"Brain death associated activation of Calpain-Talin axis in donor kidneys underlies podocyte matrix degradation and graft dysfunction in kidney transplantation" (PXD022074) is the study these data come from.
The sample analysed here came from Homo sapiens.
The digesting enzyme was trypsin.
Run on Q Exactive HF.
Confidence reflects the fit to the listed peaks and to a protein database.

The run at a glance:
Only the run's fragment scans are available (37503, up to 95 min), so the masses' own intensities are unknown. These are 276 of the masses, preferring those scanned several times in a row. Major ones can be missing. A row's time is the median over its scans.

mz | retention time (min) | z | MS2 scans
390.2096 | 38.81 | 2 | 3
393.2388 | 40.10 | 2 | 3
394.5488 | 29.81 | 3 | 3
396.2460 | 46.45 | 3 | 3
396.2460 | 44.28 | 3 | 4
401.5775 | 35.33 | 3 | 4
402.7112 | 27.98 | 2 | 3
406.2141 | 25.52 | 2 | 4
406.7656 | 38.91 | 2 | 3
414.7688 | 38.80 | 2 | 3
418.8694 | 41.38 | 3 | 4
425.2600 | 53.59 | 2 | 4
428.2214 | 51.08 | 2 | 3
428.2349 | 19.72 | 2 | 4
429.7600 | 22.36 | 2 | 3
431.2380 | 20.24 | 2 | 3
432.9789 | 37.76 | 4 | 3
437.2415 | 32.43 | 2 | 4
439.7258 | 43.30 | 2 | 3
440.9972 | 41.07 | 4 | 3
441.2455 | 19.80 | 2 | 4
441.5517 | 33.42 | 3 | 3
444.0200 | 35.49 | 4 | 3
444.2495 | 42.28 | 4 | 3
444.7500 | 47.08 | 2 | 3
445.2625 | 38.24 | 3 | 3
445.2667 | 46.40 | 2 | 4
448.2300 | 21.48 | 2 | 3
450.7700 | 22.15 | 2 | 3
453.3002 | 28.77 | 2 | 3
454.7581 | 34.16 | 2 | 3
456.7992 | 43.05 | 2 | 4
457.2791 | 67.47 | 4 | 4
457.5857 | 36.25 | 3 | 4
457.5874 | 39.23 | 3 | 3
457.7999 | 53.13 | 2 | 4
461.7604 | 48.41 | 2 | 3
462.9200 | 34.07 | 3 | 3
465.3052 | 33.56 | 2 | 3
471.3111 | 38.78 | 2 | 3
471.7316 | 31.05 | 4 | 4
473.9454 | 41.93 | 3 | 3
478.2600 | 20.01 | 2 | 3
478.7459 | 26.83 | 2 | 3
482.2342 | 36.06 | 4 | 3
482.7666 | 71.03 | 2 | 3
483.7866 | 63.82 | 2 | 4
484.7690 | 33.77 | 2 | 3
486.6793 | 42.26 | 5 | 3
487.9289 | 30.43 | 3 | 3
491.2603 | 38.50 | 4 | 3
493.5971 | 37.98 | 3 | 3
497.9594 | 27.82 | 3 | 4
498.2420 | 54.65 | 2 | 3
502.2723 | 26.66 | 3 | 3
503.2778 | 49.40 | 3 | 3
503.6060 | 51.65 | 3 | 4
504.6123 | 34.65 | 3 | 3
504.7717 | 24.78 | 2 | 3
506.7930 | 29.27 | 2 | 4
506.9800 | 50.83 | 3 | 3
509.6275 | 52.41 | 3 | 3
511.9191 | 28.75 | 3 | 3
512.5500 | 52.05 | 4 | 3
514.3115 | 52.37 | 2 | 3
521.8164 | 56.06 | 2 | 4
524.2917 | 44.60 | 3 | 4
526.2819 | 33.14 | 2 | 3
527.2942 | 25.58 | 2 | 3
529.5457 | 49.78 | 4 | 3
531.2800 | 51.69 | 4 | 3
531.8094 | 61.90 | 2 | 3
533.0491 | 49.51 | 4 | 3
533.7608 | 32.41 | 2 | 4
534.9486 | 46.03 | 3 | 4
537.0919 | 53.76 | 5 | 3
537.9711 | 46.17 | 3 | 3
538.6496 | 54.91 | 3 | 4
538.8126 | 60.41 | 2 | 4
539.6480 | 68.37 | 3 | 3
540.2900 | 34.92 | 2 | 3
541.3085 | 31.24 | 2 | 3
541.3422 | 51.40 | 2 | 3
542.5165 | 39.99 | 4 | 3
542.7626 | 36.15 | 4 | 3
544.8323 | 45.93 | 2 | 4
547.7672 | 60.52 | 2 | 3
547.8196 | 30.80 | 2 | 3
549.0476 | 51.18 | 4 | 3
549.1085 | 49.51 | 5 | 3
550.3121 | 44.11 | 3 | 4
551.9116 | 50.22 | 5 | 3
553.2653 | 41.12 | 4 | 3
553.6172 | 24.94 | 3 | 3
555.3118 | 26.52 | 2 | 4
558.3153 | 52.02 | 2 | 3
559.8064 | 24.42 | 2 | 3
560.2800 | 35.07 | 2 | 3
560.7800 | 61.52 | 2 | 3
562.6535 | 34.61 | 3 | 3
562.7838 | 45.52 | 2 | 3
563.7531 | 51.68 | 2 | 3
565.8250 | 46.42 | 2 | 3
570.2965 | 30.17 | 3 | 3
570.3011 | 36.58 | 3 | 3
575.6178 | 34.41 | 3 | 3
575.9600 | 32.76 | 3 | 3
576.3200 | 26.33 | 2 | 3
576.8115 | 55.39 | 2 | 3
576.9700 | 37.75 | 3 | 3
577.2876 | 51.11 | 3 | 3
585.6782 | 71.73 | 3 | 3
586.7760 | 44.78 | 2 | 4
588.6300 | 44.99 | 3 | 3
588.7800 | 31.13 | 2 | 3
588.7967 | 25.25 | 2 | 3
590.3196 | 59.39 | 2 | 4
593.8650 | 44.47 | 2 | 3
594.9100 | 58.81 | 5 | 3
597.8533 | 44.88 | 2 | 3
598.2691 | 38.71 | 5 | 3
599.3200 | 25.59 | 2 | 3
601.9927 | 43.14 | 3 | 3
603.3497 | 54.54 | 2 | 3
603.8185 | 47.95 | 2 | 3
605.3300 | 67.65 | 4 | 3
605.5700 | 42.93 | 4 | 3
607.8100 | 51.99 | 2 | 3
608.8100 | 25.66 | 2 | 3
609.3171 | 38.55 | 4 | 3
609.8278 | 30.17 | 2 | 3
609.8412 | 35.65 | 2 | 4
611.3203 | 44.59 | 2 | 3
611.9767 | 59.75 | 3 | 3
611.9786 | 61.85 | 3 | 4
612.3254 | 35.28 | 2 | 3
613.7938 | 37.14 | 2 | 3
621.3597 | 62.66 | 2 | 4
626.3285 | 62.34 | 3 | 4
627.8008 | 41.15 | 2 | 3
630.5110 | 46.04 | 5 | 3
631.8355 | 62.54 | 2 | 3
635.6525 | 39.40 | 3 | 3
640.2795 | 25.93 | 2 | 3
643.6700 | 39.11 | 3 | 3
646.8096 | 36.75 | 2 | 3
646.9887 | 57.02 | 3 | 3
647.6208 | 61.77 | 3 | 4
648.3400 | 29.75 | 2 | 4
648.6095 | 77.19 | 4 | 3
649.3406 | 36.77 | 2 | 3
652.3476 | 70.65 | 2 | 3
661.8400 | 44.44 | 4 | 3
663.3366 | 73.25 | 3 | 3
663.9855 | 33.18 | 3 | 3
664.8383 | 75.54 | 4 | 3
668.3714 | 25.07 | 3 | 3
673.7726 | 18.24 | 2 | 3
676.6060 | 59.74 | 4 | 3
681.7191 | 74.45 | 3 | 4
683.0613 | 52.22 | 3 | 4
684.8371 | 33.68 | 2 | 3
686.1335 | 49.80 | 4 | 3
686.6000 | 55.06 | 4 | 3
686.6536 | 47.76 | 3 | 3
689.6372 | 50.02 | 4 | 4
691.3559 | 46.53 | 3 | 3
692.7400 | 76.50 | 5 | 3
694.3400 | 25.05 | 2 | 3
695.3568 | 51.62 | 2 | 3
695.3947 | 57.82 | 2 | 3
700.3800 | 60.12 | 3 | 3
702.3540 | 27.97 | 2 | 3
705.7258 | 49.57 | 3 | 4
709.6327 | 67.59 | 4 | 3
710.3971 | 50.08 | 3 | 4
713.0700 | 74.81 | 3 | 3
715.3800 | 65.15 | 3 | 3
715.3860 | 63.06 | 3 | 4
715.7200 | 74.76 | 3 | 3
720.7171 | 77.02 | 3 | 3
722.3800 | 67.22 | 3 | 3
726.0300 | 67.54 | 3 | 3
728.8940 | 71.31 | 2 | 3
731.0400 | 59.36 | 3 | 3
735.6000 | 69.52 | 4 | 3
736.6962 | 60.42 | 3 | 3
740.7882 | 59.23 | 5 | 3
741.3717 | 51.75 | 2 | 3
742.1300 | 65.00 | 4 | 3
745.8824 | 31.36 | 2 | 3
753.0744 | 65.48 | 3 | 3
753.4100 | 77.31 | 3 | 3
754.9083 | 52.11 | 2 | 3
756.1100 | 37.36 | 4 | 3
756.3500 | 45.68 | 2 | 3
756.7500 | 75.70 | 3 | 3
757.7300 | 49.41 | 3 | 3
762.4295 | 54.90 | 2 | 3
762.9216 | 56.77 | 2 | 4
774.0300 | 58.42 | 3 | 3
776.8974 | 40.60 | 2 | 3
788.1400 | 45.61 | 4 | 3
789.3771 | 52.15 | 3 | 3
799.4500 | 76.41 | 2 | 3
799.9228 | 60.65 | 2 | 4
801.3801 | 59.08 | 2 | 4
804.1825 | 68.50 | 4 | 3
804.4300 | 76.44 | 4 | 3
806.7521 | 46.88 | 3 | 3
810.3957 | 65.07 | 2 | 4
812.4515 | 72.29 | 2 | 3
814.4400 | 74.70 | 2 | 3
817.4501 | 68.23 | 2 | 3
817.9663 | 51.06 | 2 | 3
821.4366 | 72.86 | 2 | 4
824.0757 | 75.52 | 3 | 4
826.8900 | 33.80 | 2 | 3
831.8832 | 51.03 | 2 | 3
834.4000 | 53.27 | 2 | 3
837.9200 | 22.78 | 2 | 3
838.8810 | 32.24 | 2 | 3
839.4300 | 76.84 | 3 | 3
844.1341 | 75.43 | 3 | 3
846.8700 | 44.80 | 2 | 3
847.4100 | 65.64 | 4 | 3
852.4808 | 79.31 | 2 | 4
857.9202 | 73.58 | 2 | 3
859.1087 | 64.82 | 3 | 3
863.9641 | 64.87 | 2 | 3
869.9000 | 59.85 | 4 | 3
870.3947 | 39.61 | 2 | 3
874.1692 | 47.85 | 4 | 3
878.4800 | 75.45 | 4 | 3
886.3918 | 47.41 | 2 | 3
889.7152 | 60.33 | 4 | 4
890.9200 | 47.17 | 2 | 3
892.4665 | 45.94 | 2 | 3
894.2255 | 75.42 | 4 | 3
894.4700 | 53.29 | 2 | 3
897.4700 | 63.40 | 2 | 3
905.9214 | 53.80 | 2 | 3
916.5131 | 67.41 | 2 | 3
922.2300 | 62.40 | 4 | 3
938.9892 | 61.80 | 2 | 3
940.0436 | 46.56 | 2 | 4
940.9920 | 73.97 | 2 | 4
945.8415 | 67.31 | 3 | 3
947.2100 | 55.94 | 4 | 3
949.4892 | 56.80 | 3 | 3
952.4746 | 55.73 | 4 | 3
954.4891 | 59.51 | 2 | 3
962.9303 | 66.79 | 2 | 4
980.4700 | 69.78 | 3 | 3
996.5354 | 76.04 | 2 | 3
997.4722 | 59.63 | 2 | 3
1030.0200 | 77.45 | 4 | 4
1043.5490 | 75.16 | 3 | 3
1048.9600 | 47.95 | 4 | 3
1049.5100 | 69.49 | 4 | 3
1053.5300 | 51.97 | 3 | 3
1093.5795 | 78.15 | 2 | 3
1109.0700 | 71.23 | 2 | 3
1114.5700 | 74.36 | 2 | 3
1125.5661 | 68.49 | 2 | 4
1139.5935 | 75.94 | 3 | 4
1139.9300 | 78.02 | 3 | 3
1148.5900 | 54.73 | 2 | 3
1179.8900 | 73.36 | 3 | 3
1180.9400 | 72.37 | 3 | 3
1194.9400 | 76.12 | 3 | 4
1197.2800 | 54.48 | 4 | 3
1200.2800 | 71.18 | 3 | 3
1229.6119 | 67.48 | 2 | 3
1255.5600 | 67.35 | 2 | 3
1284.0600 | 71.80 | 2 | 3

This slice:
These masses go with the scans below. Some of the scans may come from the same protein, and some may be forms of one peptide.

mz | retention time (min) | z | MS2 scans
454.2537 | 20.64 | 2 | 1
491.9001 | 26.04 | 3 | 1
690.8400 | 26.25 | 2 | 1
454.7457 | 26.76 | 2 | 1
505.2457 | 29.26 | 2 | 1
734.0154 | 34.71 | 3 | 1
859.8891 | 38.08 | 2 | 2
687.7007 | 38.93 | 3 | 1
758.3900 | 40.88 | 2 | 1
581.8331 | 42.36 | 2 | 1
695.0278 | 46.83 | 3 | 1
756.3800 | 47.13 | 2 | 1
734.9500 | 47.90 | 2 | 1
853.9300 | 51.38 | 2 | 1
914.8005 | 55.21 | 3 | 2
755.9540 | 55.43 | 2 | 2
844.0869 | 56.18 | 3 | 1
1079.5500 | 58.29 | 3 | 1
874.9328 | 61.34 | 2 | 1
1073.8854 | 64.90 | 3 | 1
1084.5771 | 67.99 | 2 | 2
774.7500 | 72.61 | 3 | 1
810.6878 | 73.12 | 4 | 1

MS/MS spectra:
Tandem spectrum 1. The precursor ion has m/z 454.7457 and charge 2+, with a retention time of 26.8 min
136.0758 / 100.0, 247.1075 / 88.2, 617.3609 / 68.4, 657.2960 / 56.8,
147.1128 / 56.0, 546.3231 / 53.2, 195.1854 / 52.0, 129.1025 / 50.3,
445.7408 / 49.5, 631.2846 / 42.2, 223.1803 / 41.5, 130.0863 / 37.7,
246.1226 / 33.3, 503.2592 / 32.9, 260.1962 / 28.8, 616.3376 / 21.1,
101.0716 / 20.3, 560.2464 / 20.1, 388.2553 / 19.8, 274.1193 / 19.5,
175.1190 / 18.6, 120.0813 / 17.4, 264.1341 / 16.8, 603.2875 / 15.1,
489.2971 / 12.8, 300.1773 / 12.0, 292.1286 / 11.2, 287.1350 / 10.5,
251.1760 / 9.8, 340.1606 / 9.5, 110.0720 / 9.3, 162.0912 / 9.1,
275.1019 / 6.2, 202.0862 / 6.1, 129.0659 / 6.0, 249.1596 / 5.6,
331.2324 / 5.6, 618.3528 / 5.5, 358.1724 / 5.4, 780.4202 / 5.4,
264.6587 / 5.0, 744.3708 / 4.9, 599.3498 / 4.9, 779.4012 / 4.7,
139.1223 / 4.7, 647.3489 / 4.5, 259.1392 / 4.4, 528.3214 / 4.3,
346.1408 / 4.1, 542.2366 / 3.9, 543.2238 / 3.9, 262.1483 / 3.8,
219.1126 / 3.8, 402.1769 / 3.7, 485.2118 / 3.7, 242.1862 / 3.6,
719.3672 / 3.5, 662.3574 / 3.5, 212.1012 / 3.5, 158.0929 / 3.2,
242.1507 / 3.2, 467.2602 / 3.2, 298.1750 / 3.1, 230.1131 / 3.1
Peptide matches:
1. QYAGTGALK, probability 0.99
Fragment assignments: 147.1128 -> y1, 260.1962 -> y2, 331.2324 -> y3, 388.2553 -> y4, 489.2971 -> y5, 546.3231 -> y6, 617.3609 -> y7, 780.4202 -> y8, 292.1286 -> b2, 129.1025 -> y1-H2O, 130.0863 -> y1-NH3, 242.1862 -> y2-H2O, 264.6587 -> y6-H2O 2+, 599.3498 -> y7-H2O, 300.1773 -> y7-H2O 2+, 274.1193 -> b2-H2O, 275.1019 -> b2-NH3, 346.1408 -> b3-NH3, 402.1769 -> b4-H2O, 560.2464 -> b6-H2O, 631.2846 -> b7-H2O, 744.3708 -> b8-H2O, 101.0716 -> a1, 264.1341 -> a2, 445.7408 -> precursor-H2O 2+, 129.0659 -> internal AG, 212.1012 -> internal AGT-H2O, 230.1131 -> internal AGT, 242.1507 -> internal GAL, 287.1350 -> internal AGTG, 136.0758 -> imm(Y)

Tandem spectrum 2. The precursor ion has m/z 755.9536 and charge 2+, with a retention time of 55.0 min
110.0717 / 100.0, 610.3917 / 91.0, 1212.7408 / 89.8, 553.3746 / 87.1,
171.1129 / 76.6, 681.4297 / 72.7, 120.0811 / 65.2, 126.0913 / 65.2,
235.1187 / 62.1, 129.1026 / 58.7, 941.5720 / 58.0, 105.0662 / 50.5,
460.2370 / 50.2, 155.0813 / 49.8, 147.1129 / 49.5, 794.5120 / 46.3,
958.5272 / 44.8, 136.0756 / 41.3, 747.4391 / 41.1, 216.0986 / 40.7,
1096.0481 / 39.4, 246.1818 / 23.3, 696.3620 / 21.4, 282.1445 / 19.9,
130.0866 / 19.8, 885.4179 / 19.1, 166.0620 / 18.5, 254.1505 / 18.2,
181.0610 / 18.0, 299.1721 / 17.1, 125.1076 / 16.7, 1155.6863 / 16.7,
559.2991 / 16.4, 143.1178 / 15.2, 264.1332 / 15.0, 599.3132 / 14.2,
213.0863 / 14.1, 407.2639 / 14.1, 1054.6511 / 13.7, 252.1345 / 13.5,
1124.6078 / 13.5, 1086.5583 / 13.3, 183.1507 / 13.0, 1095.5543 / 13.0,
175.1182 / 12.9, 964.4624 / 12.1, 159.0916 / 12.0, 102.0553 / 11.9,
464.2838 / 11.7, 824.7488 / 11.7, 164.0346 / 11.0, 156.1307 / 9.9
Peptide matches:
1. [Acetyl]-KQGTIFLAGPPLVK, probability 0.70
2. K[Acetyl]QGTIFLAGPPLVK, probability 0.15
Fragment assignments for the leading candidate: 147.1129 -> y1, 246.1818 -> y2, 553.3746 -> y5, 610.3917 -> y6, 681.4297 -> y7, 794.5120 -> y8, 941.5720 -> y9, 1212.7408 -> y12, 171.1129 -> b1, 299.1721 -> b2, 958.5272 -> b9, 129.1026 -> y1-H2O, 130.0866 -> y1-NH3, 282.1445 -> b2-NH3, 143.1178 -> a1, 747.4391 -> precursor-NH3 2+, 155.0813 -> internal GP, 252.1345 -> internal GPP, 407.2639 -> internal PPLV, 120.0811 -> imm(F)

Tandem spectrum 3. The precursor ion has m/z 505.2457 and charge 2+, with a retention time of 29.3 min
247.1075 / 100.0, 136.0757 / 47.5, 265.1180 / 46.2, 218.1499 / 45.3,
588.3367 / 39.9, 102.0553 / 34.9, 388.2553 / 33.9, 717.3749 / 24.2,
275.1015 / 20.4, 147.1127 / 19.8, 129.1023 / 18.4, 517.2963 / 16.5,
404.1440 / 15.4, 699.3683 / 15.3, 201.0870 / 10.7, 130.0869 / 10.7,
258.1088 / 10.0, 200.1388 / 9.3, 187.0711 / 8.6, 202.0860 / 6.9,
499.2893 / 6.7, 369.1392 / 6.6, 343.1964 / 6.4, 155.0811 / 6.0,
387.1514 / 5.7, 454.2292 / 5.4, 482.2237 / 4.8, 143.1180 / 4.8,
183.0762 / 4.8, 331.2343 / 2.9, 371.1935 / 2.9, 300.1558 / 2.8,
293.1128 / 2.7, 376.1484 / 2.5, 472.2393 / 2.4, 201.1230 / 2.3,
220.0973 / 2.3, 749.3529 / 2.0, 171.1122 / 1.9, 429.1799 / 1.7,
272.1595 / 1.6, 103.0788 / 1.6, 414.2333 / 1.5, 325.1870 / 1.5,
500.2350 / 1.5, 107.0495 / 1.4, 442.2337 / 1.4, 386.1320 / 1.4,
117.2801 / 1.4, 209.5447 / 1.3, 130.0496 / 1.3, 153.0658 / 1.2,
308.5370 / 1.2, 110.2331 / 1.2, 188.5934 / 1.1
Peptide matches:
1. EYEAEGIAK, probability 0.99
Fragment assignments: 147.1127 -> y1, 218.1499 -> y2, 331.2343 -> y3, 388.2553 -> y4, 517.2963 -> y5, 588.3367 -> y6, 717.3749 -> y7, 293.1128 -> b2, 129.1023 -> y1-H2O, 130.0869 -> y1-NH3, 200.1388 -> y2-H2O, 201.1230 -> y2-NH3, 499.2893 -> y5-H2O, 699.3683 -> y7-H2O, 275.1015 -> b2-H2O, 404.1440 -> b3-H2O, 102.0553 -> a1, 265.1180 -> a2, 143.1180 -> internal GI-CO, 171.1122 -> internal GI, 183.0762 -> internal EA-H2O, 187.0711 -> internal EG, 201.0870 -> internal EA, 258.1088 -> internal AEG, 300.1558 -> internal EGI, 371.1935 -> internal AEGI, 387.1514 -> internal EAEG, 136.0757 -> imm(Y)

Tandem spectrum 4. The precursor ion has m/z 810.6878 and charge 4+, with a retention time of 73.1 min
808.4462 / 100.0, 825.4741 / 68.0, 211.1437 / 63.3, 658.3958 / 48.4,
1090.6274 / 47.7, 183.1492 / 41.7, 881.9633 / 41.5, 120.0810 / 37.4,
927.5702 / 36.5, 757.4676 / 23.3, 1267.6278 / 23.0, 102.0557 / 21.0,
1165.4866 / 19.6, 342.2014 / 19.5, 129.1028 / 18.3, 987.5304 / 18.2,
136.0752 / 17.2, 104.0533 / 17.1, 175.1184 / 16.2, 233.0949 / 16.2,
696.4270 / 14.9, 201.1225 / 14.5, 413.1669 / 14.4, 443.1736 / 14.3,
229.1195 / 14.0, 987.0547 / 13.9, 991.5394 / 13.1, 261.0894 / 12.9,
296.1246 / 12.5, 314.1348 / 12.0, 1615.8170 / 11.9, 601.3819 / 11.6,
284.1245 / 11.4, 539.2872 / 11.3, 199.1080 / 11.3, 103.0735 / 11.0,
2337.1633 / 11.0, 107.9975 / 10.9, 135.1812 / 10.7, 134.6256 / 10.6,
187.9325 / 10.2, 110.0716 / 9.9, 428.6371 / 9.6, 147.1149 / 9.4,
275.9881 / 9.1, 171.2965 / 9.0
Peptide matches: none found

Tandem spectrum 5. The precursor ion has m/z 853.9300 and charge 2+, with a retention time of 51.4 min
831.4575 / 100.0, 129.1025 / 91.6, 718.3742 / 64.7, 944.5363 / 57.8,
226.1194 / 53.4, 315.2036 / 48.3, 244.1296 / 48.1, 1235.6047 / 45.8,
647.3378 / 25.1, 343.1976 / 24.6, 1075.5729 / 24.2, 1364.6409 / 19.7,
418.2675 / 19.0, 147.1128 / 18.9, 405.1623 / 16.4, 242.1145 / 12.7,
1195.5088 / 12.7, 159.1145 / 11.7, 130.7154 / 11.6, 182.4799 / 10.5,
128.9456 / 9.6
Peptide matches:
1. VSGVEC[Carbamidomethyl]MIIANDATVK, probability 0.99
Fragment assignments: 147.1128 -> y1, 418.2675 -> y4, 647.3378 -> y6, 718.3742 -> y7, 831.4575 -> y8, 944.5363 -> y9, 1075.5729 -> y10, 1235.6047 -> y11, 1364.6409 -> y12, 244.1296 -> b3, 343.1976 -> b4, 129.1025 -> y1-H2O, 226.1194 -> b3-H2O, 159.1145 -> a2, 315.2036 -> a4, 405.1623 -> internal C[Carbamidomethyl]MI

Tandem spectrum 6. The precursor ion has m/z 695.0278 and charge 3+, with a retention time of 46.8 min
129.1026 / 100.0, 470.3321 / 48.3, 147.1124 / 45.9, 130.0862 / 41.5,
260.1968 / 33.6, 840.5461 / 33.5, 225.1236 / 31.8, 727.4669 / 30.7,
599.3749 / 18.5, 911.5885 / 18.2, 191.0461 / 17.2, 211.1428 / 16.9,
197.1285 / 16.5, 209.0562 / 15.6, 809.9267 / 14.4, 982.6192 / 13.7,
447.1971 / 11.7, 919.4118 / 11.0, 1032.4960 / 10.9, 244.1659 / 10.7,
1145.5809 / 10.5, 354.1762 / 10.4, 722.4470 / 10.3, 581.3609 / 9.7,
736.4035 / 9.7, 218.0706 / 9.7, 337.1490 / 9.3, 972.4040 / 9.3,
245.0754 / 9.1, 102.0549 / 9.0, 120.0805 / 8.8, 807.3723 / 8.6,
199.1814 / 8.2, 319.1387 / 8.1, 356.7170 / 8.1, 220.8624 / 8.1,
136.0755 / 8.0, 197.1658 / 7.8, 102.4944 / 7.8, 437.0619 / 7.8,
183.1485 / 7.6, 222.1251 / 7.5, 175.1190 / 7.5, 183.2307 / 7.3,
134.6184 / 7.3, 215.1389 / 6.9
Peptide matches:
1. EGKQFSSADEAALKEPIIK + a sodium ion in place of a proton (+21.982 Da) (site open), probability 0.90
Fragment assignments: 147.1124 -> y1, 260.1968 -> y2, 470.3321 -> y4, 599.3749 -> y5, 727.4669 -> y6, 840.5461 -> y7, 911.5885 -> y8, 982.6192 -> y9, 736.4035 -> y14 2+, 809.9267 -> y15 2+, 209.0562 -> b2, 337.1490 -> b3, 972.4040 -> b9, 807.3723 -> b15 2+, 129.1026 -> y1-H2O, 130.0862 -> y1-NH3, 581.3609 -> y5-H2O, 191.0461 -> b2-H2O, 319.1387 -> b3-H2O, 447.1971 -> b4-H2O, 183.1485 -> internal PI-CO, 211.1428 -> internal PI, 245.0754 -> internal DE, 102.0549 -> imm(E), 120.0805 -> imm(F)

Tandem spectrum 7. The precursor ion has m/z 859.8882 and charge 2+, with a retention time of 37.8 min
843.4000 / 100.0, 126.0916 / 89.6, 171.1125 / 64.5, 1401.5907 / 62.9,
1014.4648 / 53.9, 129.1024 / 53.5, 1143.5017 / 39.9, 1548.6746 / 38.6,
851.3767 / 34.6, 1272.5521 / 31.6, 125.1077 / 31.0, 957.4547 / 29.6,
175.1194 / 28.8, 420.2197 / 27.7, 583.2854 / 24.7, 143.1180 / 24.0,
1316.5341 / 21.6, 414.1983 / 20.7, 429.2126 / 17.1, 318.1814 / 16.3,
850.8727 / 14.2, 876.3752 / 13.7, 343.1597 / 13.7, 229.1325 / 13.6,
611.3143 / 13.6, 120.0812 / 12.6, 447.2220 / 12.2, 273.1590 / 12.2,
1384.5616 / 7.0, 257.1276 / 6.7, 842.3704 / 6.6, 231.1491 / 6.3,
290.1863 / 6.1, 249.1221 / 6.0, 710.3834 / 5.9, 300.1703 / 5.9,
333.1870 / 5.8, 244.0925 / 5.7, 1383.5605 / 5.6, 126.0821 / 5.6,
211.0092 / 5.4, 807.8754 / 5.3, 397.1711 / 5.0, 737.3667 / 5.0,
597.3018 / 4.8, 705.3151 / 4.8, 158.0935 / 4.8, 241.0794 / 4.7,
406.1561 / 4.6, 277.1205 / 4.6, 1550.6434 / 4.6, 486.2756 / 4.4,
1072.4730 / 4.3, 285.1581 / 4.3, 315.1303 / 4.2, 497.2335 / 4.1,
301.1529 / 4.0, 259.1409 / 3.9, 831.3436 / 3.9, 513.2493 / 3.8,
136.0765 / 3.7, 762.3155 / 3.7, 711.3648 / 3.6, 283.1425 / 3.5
Peptide matches:
1. [Acetyl]-KFEEEGNPYYSSAR, probability 0.90
Fragment assignments: 175.1194 -> y1, 333.1870 -> y3, 420.2197 -> y4, 583.2854 -> y5, 843.4000 -> y7, 957.4547 -> y8, 1014.4648 -> y9, 1143.5017 -> y10, 1272.5521 -> y11, 1401.5907 -> y12, 1548.6746 -> y13, 171.1125 -> b1, 318.1814 -> b2, 447.2220 -> b3, 705.3151 -> b5, 876.3752 -> b7, 158.0935 -> y1-NH3, 229.1325 -> y2-NH3, 1384.5616 -> y12-NH3, 300.1703 -> b2-H2O, 301.1529 -> b2-NH3, 429.2126 -> b3-H2O, 143.1180 -> a1, 290.1863 -> a2, 850.8727 -> precursor-H2O 2+, 851.3767 -> precursor-NH3 2+, 249.1221 -> internal FE-CO, 277.1205 -> internal FE, 120.0812 -> imm(F), 136.0765 -> imm(Y)

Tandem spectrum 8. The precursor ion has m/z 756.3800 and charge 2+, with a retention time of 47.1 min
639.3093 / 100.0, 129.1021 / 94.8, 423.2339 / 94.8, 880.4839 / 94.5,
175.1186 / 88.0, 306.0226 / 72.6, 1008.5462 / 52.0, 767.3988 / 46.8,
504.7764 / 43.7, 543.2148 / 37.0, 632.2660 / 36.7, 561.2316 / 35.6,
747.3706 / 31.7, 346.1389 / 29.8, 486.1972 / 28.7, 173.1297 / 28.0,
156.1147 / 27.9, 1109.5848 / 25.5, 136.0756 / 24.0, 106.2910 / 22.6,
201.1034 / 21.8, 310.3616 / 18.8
Peptide matches:
1. [Gln->pyro-Glu]-QYAGTGALKTDFTR, probability 0.99
Fragment assignments: 175.1186 -> y1, 423.2339 -> y3, 639.3093 -> y5, 767.3988 -> y6, 880.4839 -> y7, 1008.5462 -> y9, 504.7764 -> y9 2+, 1109.5848 -> y10, 346.1389 -> b3, 561.2316 -> b6, 632.2660 -> b7, 486.1972 -> b5-H2O, 543.2148 -> b6-H2O, 747.3706 -> precursor-H2O 2+, 136.0756 -> imm(Y)

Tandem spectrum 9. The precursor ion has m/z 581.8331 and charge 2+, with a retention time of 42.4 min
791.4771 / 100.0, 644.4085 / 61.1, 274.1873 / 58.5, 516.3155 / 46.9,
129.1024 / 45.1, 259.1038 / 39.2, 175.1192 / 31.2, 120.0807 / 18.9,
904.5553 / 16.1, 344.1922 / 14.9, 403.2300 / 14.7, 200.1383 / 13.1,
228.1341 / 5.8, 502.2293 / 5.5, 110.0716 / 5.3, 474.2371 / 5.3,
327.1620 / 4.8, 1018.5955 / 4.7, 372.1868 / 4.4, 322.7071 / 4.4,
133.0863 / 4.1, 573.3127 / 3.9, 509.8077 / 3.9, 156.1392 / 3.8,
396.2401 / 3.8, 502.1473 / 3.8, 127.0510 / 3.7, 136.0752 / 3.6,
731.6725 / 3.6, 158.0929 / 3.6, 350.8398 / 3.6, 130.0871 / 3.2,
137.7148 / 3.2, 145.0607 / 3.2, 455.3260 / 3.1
Peptide matches:
1. GSNLFKLEVR, probability 0.99
Fragment assignments: 175.1192 -> y1, 274.1873 -> y2, 403.2300 -> y3, 516.3155 -> y4, 644.4085 -> y5, 322.7071 -> y5 2+, 791.4771 -> y6, 396.2401 -> y6 2+, 904.5553 -> y7, 1018.5955 -> y8, 509.8077 -> y8 2+, 145.0607 -> b2, 259.1038 -> b3, 372.1868 -> b4, 158.0929 -> y1-NH3, 127.0510 -> b2-H2O, 502.2293 -> b5-NH3, 344.1922 -> a4, 573.3127 -> precursor-NH3 2+, 200.1383 -> internal NL-CO, 228.1341 -> internal NL, 120.0807 -> imm(F)

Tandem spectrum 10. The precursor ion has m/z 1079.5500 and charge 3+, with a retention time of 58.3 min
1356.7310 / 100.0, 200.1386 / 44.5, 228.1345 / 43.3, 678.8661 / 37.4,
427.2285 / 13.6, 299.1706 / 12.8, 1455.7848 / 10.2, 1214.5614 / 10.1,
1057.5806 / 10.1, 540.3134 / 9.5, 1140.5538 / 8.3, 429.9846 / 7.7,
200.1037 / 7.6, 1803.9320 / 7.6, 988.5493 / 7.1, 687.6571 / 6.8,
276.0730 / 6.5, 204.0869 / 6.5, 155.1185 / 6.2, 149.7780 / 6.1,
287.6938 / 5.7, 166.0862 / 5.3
Peptide matches:
1. NIAQIAVVM[Oxidation]GSC[Carbamidomethyl]TAGGAYVPAMADENIIVRK via the M+1 peak, probability 0.90
Fragment assignments: 1057.5806 -> y9, 1356.7310 -> y12, 678.8661 -> y12 2+, 1455.7848 -> y13, 1803.9320 -> y17, 1140.5538 -> y22 2+, 228.1345 -> b2, 299.1706 -> b3, 427.2285 -> b4, 540.3134 -> b5, 200.1386 -> a2, 200.1037 -> internal AQ

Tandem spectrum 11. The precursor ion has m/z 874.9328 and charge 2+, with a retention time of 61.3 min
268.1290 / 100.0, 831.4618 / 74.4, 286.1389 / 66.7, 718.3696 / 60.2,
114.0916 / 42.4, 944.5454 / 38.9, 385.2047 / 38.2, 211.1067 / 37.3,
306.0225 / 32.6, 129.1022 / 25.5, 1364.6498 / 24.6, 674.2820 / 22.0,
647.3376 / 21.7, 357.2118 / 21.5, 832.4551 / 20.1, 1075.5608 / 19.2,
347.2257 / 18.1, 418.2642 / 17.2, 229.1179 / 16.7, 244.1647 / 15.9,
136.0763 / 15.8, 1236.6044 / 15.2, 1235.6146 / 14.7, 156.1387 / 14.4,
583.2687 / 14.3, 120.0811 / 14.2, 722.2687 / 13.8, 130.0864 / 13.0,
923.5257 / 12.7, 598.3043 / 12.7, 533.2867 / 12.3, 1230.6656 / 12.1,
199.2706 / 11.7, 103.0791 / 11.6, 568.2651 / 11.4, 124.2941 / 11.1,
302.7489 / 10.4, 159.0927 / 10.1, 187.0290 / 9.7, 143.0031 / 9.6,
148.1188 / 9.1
Against scan 5, the neutral mass is about 42.01 Da heavier. Recurring here: that scan's y4, y6, y7, y8, y9, y10, y11 and y12. Shifted by that mass: that scan's b3 to 286.1389, b4 to 385.2047.
Peptide matches:
1. [Acetyl]-VSGVEC[Carbamidomethyl]MIIANDATVK, probability 0.90
Fragment assignments: 347.2257 -> y3, 418.2642 -> y4, 533.2867 -> y5, 647.3376 -> y6, 718.3696 -> y7, 831.4618 -> y8, 944.5454 -> y9, 1075.5608 -> y10, 1235.6146 -> y11, 1364.6498 -> y12, 229.1179 -> b2, 286.1389 -> b3, 385.2047 -> b4, 674.2820 -> b6, 129.1022 -> y1-H2O, 130.0864 -> y1-NH3, 211.1067 -> b2-H2O, 268.1290 -> b3-H2O, 114.0916 -> a1, 357.2118 -> a4

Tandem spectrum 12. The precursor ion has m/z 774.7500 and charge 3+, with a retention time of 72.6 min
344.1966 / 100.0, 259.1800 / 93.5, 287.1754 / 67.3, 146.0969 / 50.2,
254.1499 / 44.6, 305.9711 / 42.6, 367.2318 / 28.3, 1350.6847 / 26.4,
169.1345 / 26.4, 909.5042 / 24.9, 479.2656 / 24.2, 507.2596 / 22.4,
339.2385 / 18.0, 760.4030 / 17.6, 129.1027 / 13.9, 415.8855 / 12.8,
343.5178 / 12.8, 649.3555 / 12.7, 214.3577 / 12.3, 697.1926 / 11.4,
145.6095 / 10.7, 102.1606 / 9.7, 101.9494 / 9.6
Peptide matches:
1. [Delta:H(2)C(2)]-IFGYPVGIVGNNGVLFSESAKK, probability 0.40
Fragment assignments: 649.3555 -> y6, 909.5042 -> y8, 287.1754 -> b2, 344.1966 -> b3, 507.2596 -> b4, 760.4030 -> b7, 129.1027 -> y1-H2O, 259.1800 -> a2, 479.2656 -> a4, 254.1499 -> internal PVG, 367.2318 -> internal PVGI

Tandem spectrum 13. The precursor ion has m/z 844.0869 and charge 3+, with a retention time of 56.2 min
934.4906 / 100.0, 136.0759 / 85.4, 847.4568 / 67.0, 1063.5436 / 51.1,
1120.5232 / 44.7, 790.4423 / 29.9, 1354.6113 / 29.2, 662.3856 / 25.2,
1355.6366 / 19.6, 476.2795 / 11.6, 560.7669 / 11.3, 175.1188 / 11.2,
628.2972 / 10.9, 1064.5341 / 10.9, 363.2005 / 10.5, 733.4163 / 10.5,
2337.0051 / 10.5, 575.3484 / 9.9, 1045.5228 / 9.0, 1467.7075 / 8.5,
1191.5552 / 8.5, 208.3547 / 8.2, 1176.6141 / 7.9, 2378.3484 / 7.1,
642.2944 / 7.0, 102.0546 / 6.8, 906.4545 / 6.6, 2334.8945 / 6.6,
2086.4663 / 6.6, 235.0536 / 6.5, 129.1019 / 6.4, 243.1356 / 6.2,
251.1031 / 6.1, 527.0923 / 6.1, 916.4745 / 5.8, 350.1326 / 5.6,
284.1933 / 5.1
Peptide matches:
1. YSEDRIGLADYALESGGASVISTR, probability 0.99
Fragment assignments: 175.1188 -> y1, 363.2005 -> y3, 476.2795 -> y4, 575.3484 -> y5, 662.3856 -> y6, 733.4163 -> y7, 790.4423 -> y8, 847.4568 -> y9, 934.4906 -> y10, 1063.5436 -> y11, 1176.6141 -> y12, 251.1031 -> b2, 1120.5232 -> b10, 560.7669 -> b10 2+, 642.2944 -> b11 2+, 1354.6113 -> b12, 1467.7075 -> b13, 916.4745 -> y10-H2O, 1045.5228 -> y11-H2O, 284.1933 -> internal IGL, 350.1326 -> internal ADY, 102.0546 -> imm(E), 136.0759 -> imm(Y)

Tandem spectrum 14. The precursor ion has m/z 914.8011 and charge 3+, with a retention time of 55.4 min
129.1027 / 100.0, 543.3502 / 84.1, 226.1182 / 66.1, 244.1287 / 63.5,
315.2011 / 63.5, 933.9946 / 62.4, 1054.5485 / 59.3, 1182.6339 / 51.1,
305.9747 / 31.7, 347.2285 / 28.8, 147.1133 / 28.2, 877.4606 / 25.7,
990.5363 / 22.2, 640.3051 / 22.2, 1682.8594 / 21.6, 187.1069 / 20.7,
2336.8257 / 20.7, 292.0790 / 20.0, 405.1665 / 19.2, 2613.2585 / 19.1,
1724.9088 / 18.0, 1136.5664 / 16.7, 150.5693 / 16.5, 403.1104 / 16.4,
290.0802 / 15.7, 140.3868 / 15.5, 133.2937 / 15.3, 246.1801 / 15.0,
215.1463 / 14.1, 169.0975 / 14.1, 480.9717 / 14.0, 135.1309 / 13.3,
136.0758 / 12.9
Relative to scan 5, the neutral mass is about 1035.54 Da heavier. Shared peaks include scan 5's b3 and y1. Moved by the same mass: that scan's y6 to 1682.8594 (y16 here).
Peptide matches:
1. VSGVEC[Carbamidomethyl]MIIANDATVKGGAYYPVTVK, probability 0.90
Fragment assignments: 147.1133 -> y1, 246.1801 -> y2, 347.2285 -> y3, 543.3502 -> y5, 1054.5485 -> y10, 1182.6339 -> y11, 1682.8594 -> y16, 877.4606 -> y17 2+, 933.9946 -> y18 2+, 990.5363 -> y19 2+, 187.1069 -> b2, 244.1287 -> b3, 129.1027 -> y1-H2O, 169.0975 -> b2-H2O, 226.1182 -> b3-H2O, 290.0802 -> internal EC[Carbamidomethyl], 292.0790 -> internal C[Carbamidomethyl]M, 136.0758 -> imm(Y)

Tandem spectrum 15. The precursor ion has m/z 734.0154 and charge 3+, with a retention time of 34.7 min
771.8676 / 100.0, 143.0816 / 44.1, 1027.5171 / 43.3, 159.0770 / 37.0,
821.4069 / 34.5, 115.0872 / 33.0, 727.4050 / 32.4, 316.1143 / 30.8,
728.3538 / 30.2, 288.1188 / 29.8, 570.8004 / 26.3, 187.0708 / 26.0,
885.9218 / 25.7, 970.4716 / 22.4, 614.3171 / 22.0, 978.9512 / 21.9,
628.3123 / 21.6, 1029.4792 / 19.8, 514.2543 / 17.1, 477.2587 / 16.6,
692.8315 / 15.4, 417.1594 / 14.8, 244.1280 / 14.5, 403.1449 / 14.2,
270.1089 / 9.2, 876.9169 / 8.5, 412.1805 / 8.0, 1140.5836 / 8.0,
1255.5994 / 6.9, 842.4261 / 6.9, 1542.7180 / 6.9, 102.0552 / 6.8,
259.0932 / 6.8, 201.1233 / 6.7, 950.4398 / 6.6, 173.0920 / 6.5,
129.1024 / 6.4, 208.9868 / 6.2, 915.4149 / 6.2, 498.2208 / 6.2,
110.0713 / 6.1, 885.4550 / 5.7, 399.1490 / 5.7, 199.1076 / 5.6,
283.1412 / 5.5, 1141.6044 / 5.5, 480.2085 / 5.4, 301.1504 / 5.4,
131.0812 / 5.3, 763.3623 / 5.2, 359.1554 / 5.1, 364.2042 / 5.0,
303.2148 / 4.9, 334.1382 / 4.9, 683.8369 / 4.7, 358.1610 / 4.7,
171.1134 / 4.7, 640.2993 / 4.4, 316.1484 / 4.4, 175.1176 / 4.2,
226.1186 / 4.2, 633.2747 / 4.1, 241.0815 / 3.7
Peptide matches:
1. AATGEEVSAEDLGGADLHC[Propionamide]RK, probability 0.90
Fragment assignments: 303.2148 -> y2, 477.2587 -> y3, 614.3171 -> y4, 727.4050 -> y5, 364.2042 -> y5 2+, 842.4261 -> y6, 970.4716 -> y8, 1027.5171 -> y9, 514.2543 -> y9 2+, 1140.5836 -> y10, 570.8004 -> y10 2+, 1255.5994 -> y11, 628.3123 -> y11 2+, 692.8315 -> y12 2+, 728.3538 -> y13 2+, 1542.7180 -> y14, 771.8676 -> y14 2+, 821.4069 -> y15 2+, 885.9218 -> y16 2+, 950.4398 -> y17 2+, 978.9512 -> y18 2+, 1029.4792 -> y19 2+, 143.0816 -> b2, 244.1280 -> b3, 301.1504 -> b4, 129.1024 -> y1-H2O, 683.8369 -> y12-H2O 2+, 763.3623 -> y14-NH3 2+, 876.9169 -> y16-H2O 2+, 226.1186 -> b3-H2O, 283.1412 -> b4-H2O, 412.1805 -> b5-H2O, 640.2993 -> b7-H2O, 115.0872 -> a2, 131.0812 -> internal TG-CO, 159.0770 -> internal TG, 171.1134 -> internal LG, 173.0920 -> internal AT, 187.0708 -> internal GE, 241.0815 -> internal EE-H2O, 259.0932 -> internal EE, 270.1089 -> internal TGE-H2O, 288.1188 -> internal TGE, 316.1143 -> internal GEE, 316.1484 -> internal EVS, 358.1610 -> internal EEV, 359.1554 -> internal ATGE, 403.1449 -> internal SAED, 417.1594 -> internal TGEE, 102.0552 -> imm(E), 110.0713 -> imm(H)

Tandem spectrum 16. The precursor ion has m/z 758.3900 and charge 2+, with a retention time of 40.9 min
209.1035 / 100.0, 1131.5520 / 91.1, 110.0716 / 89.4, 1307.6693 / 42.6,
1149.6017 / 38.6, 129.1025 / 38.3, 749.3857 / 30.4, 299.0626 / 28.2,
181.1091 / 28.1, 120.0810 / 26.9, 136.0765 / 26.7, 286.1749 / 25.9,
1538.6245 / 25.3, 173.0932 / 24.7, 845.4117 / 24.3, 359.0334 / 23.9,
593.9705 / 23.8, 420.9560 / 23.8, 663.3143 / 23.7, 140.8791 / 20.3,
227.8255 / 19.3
Peptide matches:
1. HAGTPLYLGATAGMR, probability 0.60
Fragment assignments: 663.3143 -> y7, 1149.6017 -> y11, 1307.6693 -> y13, 209.1035 -> b2, 181.1091 -> a2, 749.3857 -> precursor-H2O 2+, 173.0932 -> internal AT, 110.0716 -> imm(H), 136.0765 -> imm(Y)

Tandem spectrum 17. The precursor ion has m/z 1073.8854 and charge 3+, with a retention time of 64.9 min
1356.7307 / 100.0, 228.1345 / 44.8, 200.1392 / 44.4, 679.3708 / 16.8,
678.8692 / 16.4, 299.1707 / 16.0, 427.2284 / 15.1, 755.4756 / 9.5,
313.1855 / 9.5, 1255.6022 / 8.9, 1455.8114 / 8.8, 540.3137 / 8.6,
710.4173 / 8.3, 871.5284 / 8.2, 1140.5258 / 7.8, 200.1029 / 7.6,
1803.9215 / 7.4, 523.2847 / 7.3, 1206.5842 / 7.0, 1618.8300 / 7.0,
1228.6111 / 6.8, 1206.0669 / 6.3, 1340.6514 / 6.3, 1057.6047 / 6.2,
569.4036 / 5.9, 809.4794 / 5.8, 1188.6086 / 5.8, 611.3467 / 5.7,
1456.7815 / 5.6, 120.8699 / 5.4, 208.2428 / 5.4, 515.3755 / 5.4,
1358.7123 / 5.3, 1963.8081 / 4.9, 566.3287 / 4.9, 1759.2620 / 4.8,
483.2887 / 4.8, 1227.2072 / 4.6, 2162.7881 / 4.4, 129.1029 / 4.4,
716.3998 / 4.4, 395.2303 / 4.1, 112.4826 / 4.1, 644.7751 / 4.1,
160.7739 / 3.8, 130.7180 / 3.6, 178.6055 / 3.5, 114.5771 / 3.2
Peptide matches:
1. NIAQIAVVMGSC[Carbamidomethyl]TAGGAYVPAMADENIIVRK, probability 0.90
Fragment assignments: 515.3755 -> y4, 871.5284 -> y7, 1057.6047 -> y9, 1356.7307 -> y12, 678.8692 -> y12 2+, 1455.8114 -> y13, 1618.8300 -> y14, 1803.9215 -> y17, 1206.0669 -> y23 2+, 1255.6022 -> y24 2+, 1340.6514 -> y26 2+, 228.1345 -> b2, 299.1707 -> b3, 427.2284 -> b4, 540.3137 -> b5, 611.3467 -> b6, 710.4173 -> b7, 809.4794 -> b8, 129.1029 -> y1-H2O, 523.2847 -> b5-NH3, 200.1392 -> a2, 200.1029 -> internal AQ, 313.1855 -> internal IAQ, 679.3708 -> y12 2+ iso1

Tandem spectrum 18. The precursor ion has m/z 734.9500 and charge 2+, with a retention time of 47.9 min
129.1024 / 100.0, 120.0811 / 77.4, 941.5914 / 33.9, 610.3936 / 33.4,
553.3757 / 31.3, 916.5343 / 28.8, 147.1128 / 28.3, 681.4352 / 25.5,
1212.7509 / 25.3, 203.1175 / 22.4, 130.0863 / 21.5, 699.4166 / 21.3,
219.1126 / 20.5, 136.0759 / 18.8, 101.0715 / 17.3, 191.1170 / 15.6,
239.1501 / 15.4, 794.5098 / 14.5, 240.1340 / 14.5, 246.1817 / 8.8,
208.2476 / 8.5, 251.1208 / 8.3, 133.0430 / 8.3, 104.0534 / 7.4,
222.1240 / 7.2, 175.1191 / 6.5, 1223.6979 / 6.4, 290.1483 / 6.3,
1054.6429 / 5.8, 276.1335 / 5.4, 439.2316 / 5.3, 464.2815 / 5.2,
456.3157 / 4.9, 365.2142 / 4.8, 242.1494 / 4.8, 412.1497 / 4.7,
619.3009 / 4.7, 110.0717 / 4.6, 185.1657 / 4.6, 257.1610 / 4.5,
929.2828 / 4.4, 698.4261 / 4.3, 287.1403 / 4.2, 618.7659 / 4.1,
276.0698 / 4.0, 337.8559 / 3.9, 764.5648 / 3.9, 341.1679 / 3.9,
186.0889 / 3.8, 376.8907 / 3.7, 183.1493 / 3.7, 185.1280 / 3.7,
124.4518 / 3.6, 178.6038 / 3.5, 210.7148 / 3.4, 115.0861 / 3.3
Peptide matches:
1. KQGTIFLAGPPLVK, probability 0.99
Fragment assignments: 147.1128 -> y1, 246.1817 -> y2, 456.3157 -> y4, 553.3757 -> y5, 610.3936 -> y6, 681.4352 -> y7, 794.5098 -> y8, 941.5914 -> y9, 1212.7509 -> y12, 257.1610 -> b2, 916.5343 -> b9, 1223.6979 -> b12, 129.1024 -> y1-H2O, 130.0863 -> y1-NH3, 239.1501 -> b2-H2O, 240.1340 -> b2-NH3, 185.1280 -> internal LA, 186.0889 -> internal QG, 242.1494 -> internal LAG, 101.0715 -> imm(Q), 120.0811 -> imm(F)

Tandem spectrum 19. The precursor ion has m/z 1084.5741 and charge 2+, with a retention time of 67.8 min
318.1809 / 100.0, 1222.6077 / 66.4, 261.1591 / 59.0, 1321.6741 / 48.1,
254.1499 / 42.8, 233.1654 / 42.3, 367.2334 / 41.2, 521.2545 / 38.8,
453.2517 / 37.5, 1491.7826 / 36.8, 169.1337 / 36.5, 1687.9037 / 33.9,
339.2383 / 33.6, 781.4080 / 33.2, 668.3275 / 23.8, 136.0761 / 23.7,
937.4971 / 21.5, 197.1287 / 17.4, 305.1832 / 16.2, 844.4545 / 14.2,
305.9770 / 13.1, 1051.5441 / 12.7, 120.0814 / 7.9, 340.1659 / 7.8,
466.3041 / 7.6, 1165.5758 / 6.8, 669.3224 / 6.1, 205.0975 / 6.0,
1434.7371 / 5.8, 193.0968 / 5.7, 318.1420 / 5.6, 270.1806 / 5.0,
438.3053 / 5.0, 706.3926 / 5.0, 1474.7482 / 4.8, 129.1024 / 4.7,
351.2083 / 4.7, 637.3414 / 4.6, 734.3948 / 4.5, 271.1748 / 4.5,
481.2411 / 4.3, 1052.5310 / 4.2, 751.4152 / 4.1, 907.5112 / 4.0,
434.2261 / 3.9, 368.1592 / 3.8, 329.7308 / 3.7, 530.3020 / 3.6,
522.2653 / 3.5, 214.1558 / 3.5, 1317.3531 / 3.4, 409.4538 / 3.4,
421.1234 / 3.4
Peptide matches:
1. IFGYPVGIVGNNGVLFSESAK, probability 0.99
Fragment assignments: 305.1832 -> y3, 434.2261 -> y4, 521.2545 -> y5, 668.3275 -> y6, 781.4080 -> y7, 937.4971 -> y9, 1051.5441 -> y10, 1165.5758 -> y11, 1222.6077 -> y12, 1321.6741 -> y13, 1434.7371 -> y14, 1491.7826 -> y15, 1687.9037 -> y17, 844.4545 -> y17 2+, 261.1591 -> b2, 318.1809 -> b3, 481.2411 -> b4, 734.3948 -> b7, 129.1024 -> y1-H2O, 1474.7482 -> y15-NH3, 233.1654 -> a2, 453.2517 -> a4, 706.3926 -> a7, 169.1337 -> internal PV-CO, 197.1287 -> internal PV, 205.0975 -> internal FG, 254.1499 -> internal PVG, 270.1806 -> internal VGI, 318.1420 -> internal GYP, 367.2334 -> internal PVGI, 368.1592 -> internal FGY, 466.3041 -> internal PVGIV, 120.0814 -> imm(F), 136.0761 -> imm(Y)

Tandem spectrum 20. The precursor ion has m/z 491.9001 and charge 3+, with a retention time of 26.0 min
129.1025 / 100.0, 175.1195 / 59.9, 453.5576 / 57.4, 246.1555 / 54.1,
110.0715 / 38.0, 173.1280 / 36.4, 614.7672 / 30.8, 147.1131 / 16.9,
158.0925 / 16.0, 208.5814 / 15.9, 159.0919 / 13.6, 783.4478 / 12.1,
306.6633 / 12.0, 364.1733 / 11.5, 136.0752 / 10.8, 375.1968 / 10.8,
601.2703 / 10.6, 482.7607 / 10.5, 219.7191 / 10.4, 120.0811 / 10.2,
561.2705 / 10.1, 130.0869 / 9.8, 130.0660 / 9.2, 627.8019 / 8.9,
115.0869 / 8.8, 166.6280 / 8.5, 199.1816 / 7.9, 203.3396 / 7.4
Peptide matches:
1. DSRRPDEGWEAR, probability 0.99
Fragment assignments: 175.1195 -> y1, 246.1555 -> y2, 375.1968 -> y3, 561.2705 -> y4, 453.5576 -> y11 3+, 306.6633 -> b5 2+, 364.1733 -> b6 2+, 614.7672 -> b10 2+, 158.0925 -> y1-NH3, 601.2703 -> y5-NH3, 627.8019 -> y10-NH3 2+, 159.0919 -> imm(W)

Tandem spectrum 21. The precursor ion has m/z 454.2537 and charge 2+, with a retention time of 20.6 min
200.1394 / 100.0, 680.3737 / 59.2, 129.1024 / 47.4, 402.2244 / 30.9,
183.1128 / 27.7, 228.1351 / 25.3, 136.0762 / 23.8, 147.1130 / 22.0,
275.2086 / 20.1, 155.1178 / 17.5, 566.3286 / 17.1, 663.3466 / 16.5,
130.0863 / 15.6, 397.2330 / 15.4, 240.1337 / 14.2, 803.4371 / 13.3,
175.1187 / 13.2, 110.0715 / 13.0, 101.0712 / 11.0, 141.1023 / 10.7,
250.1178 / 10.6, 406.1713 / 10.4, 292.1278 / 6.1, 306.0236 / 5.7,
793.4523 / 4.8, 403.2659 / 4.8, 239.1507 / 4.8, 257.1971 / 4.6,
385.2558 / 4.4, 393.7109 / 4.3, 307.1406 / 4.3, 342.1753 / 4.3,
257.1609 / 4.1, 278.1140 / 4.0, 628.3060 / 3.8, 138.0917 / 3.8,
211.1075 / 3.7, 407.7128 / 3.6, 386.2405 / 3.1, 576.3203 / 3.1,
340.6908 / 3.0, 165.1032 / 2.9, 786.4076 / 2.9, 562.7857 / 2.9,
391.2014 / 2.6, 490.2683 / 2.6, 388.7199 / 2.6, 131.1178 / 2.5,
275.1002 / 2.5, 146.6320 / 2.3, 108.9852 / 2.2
Peptide matches:
1. NLNYQKK, probability 0.99
Fragment assignments: 147.1130 -> y1, 275.2086 -> y2, 403.2659 -> y3, 566.3286 -> y4, 680.3737 -> y5, 340.6908 -> y5 2+, 793.4523 -> y6, 397.2330 -> y6 2+, 228.1351 -> b2, 342.1753 -> b3, 129.1024 -> y1-H2O, 130.0863 -> y1-NH3, 257.1971 -> y2-H2O, 385.2558 -> y3-H2O, 386.2405 -> y3-NH3, 663.3466 -> y5-NH3, 388.7199 -> y6-NH3 2+, 211.1075 -> b2-NH3, 200.1394 -> a2, 250.1178 -> internal NY-CO, 257.1609 -> internal QK, 278.1140 -> internal NY, 292.1278 -> internal YQ, 391.2014 -> internal LNY, 406.1713 -> internal NYQ, 101.0712 -> imm(Q), 136.0762 -> imm(Y)

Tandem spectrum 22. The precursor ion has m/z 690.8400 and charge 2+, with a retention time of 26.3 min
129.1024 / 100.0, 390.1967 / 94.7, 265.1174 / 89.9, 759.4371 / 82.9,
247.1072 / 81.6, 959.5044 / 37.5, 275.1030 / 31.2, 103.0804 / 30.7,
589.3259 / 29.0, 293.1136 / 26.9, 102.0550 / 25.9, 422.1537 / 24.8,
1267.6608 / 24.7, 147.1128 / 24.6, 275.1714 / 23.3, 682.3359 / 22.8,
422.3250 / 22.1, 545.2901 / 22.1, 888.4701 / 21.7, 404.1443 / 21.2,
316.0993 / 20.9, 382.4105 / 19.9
Compared with scan 3, the neutral mass is about 371.19 Da heavier. Shared peaks include scan 3's b2 and y1. Moved by the same mass: that scan's y2 to 589.3259 (y6 here), y4 to 759.4371 (y8 here), y5 to 888.4701 (y9 here), y6 to 959.5044 (y10 here).
Peptide matches:
1. EYEAEGIAKDGAK, probability 0.90
Fragment assignments: 147.1128 -> y1, 275.1714 -> y3, 390.1967 -> y4, 589.3259 -> y6, 759.4371 -> y8, 888.4701 -> y9, 959.5044 -> y10, 293.1136 -> b2, 422.1537 -> b3, 129.1024 -> y1-H2O, 275.1030 -> b2-H2O, 404.1443 -> b3-H2O, 102.0550 -> a1, 265.1174 -> a2, 682.3359 -> precursor-NH3 2+

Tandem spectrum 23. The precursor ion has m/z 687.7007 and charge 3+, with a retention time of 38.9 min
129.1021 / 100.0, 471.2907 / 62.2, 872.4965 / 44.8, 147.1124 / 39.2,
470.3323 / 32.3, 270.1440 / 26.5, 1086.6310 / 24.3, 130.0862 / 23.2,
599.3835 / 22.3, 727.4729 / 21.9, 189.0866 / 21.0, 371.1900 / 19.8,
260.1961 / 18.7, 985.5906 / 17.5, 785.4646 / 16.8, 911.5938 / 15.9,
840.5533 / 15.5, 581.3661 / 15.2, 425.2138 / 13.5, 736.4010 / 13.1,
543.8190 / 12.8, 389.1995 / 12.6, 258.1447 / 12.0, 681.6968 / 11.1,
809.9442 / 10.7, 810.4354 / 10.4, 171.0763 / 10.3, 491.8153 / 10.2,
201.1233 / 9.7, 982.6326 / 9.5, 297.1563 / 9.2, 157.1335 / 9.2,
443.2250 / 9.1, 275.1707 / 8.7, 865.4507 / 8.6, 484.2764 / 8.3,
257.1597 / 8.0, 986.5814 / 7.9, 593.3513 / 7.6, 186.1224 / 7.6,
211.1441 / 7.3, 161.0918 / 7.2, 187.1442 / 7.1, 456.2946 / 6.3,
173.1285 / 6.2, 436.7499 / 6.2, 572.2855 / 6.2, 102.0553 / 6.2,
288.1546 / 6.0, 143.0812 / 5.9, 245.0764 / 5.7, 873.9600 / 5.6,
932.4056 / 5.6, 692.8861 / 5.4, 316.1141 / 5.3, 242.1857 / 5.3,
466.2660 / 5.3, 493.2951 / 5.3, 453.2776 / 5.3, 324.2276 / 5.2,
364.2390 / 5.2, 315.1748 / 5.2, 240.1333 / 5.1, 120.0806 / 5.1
Compared with scan 6, this peptide measures about 21.98 Da lighter. Recurring here: that scan's y4, y5, y6, y7, y8, y9, y14 2+ and y15 2+.
Peptide matches:
1. EGKQFSSADEAALKEPIIK, probability 0.99
Fragment assignments: 147.1124 -> y1, 260.1961 -> y2, 187.1442 -> y3 2+, 470.3323 -> y4, 599.3835 -> y5, 727.4729 -> y6, 364.2390 -> y6 2+, 840.5533 -> y7, 911.5938 -> y8, 456.2946 -> y8 2+, 982.6326 -> y9, 491.8153 -> y9 2+, 692.8861 -> y13 2+, 736.4010 -> y14 2+, 809.9442 -> y15 2+, 873.9600 -> y16 2+, 443.2250 -> b4, 129.1021 -> y1-H2O, 130.0862 -> y1-NH3, 242.1857 -> y2-H2O, 581.3661 -> y5-H2O, 865.4507 -> y16-NH3 2+, 297.1563 -> b3-H2O, 425.2138 -> b4-H2O, 572.2855 -> b5-H2O, 932.4056 -> b9-H2O, 102.0553 -> a1, 681.6968 -> precursor-H2O 3+, 316.1141 -> internal ADE, 324.2276 -> internal PII, 120.0806 -> imm(F)
Another precursor seems to contribute: STVTLSWKPVQK/2 at m/z 687.40, with 189.0866 -> b2, 275.1707 -> y2, 288.1546 -> b3, 389.1995 -> b4, 471.2907 -> y4, 785.4646 -> y6, 872.4965 -> y7, 1086.6310 -> y9

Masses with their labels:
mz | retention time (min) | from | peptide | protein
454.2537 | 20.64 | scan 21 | NLNYQKK | MCCC2
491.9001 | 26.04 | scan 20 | DSRRPDEGWEAR | SUN2
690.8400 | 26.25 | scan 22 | EYEAEGIAKDGAK | MCCC2
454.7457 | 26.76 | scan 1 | QYAGTGALK | SACM1L
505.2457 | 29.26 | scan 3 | EYEAEGIAK | MCCC2
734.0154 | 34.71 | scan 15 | AATGEEVSAEDLGGADLHC[Propionamide]RK | MCCC2
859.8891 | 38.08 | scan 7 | [Acetyl]-KFEEEGNPYYSSAR | MCCC2
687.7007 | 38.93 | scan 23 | EGKQFSSADEAALKEPIIK | MCCC2
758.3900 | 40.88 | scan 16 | HAGTPLYLGATAGMR (uncertain) | ENTPD2, if the peptide is right
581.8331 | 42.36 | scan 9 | GSNLFKLEVR | GUSB
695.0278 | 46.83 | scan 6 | EGKQFSSADEAALKEPIIK with a sodium ion in place of a proton (+21.982 Da); the site is not settled | MCCC2
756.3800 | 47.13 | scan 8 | [Gln->pyro-Glu]-QYAGTGALKTDFTR | SACM1L
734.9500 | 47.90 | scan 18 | KQGTIFLAGPPLVK | MCCC2
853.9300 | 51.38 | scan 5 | VSGVEC[Carbamidomethyl]MIIANDATVK | MCCC2
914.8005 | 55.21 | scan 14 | VSGVEC[Carbamidomethyl]MIIANDATVKGGAYYPVTVK | MCCC2
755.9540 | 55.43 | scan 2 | [Acetyl]-KQGTIFLAGPPLVK (site uncertain) | MCCC2
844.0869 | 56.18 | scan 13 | YSEDRIGLADYALESGGASVISTR | SUN2
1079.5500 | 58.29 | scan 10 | NIAQIAVVM[Oxidation]GSC[Carbamidomethyl]TAGGAYVPAMADENIIVRK via the M+1 peak | MCCC2
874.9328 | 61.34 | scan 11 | [Acetyl]-VSGVEC[Carbamidomethyl]MIIANDATVK | MCCC2
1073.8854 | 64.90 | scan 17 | NIAQIAVVMGSC[Carbamidomethyl]TAGGAYVPAMADENIIVRK | MCCC2
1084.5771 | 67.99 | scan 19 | IFGYPVGIVGNNGVLFSESAK | MCCC2
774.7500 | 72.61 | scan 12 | [Delta:H(2)C(2)]-IFGYPVGIVGNNGVLFSESAKK (only a guess) | MCCC2, if the peptide is right
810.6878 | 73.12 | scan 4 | unknown | -

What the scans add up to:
- Scans 1 and 8: 2 peptides of Phosphatidylinositol-3-phosphatase SAC1 (SACM1L, Q9NTJ5). These scans cover residues 448-461 of its 587 residues.
- Scans 2, 3, 5, 6, 7, 10, 11, 14, 15, 17, 18, 19, 21, 22 and 23: 11 peptides of Methylcrotonoyl-CoA carboxylase beta chain, mitochondrial (MCCC2, Q9HCC0). These scans cover residues 126-151, 205-269, 293-299, 362-382, 412-424 and 493-525 of its 563 residues. Scan 12 may belong here too.
- Scans 13 and 20: 2 peptides of SUN domain-containing protein 2 (SUN2, Q9UH99). These scans cover residues 253-264 and 539-562 of its 717 residues.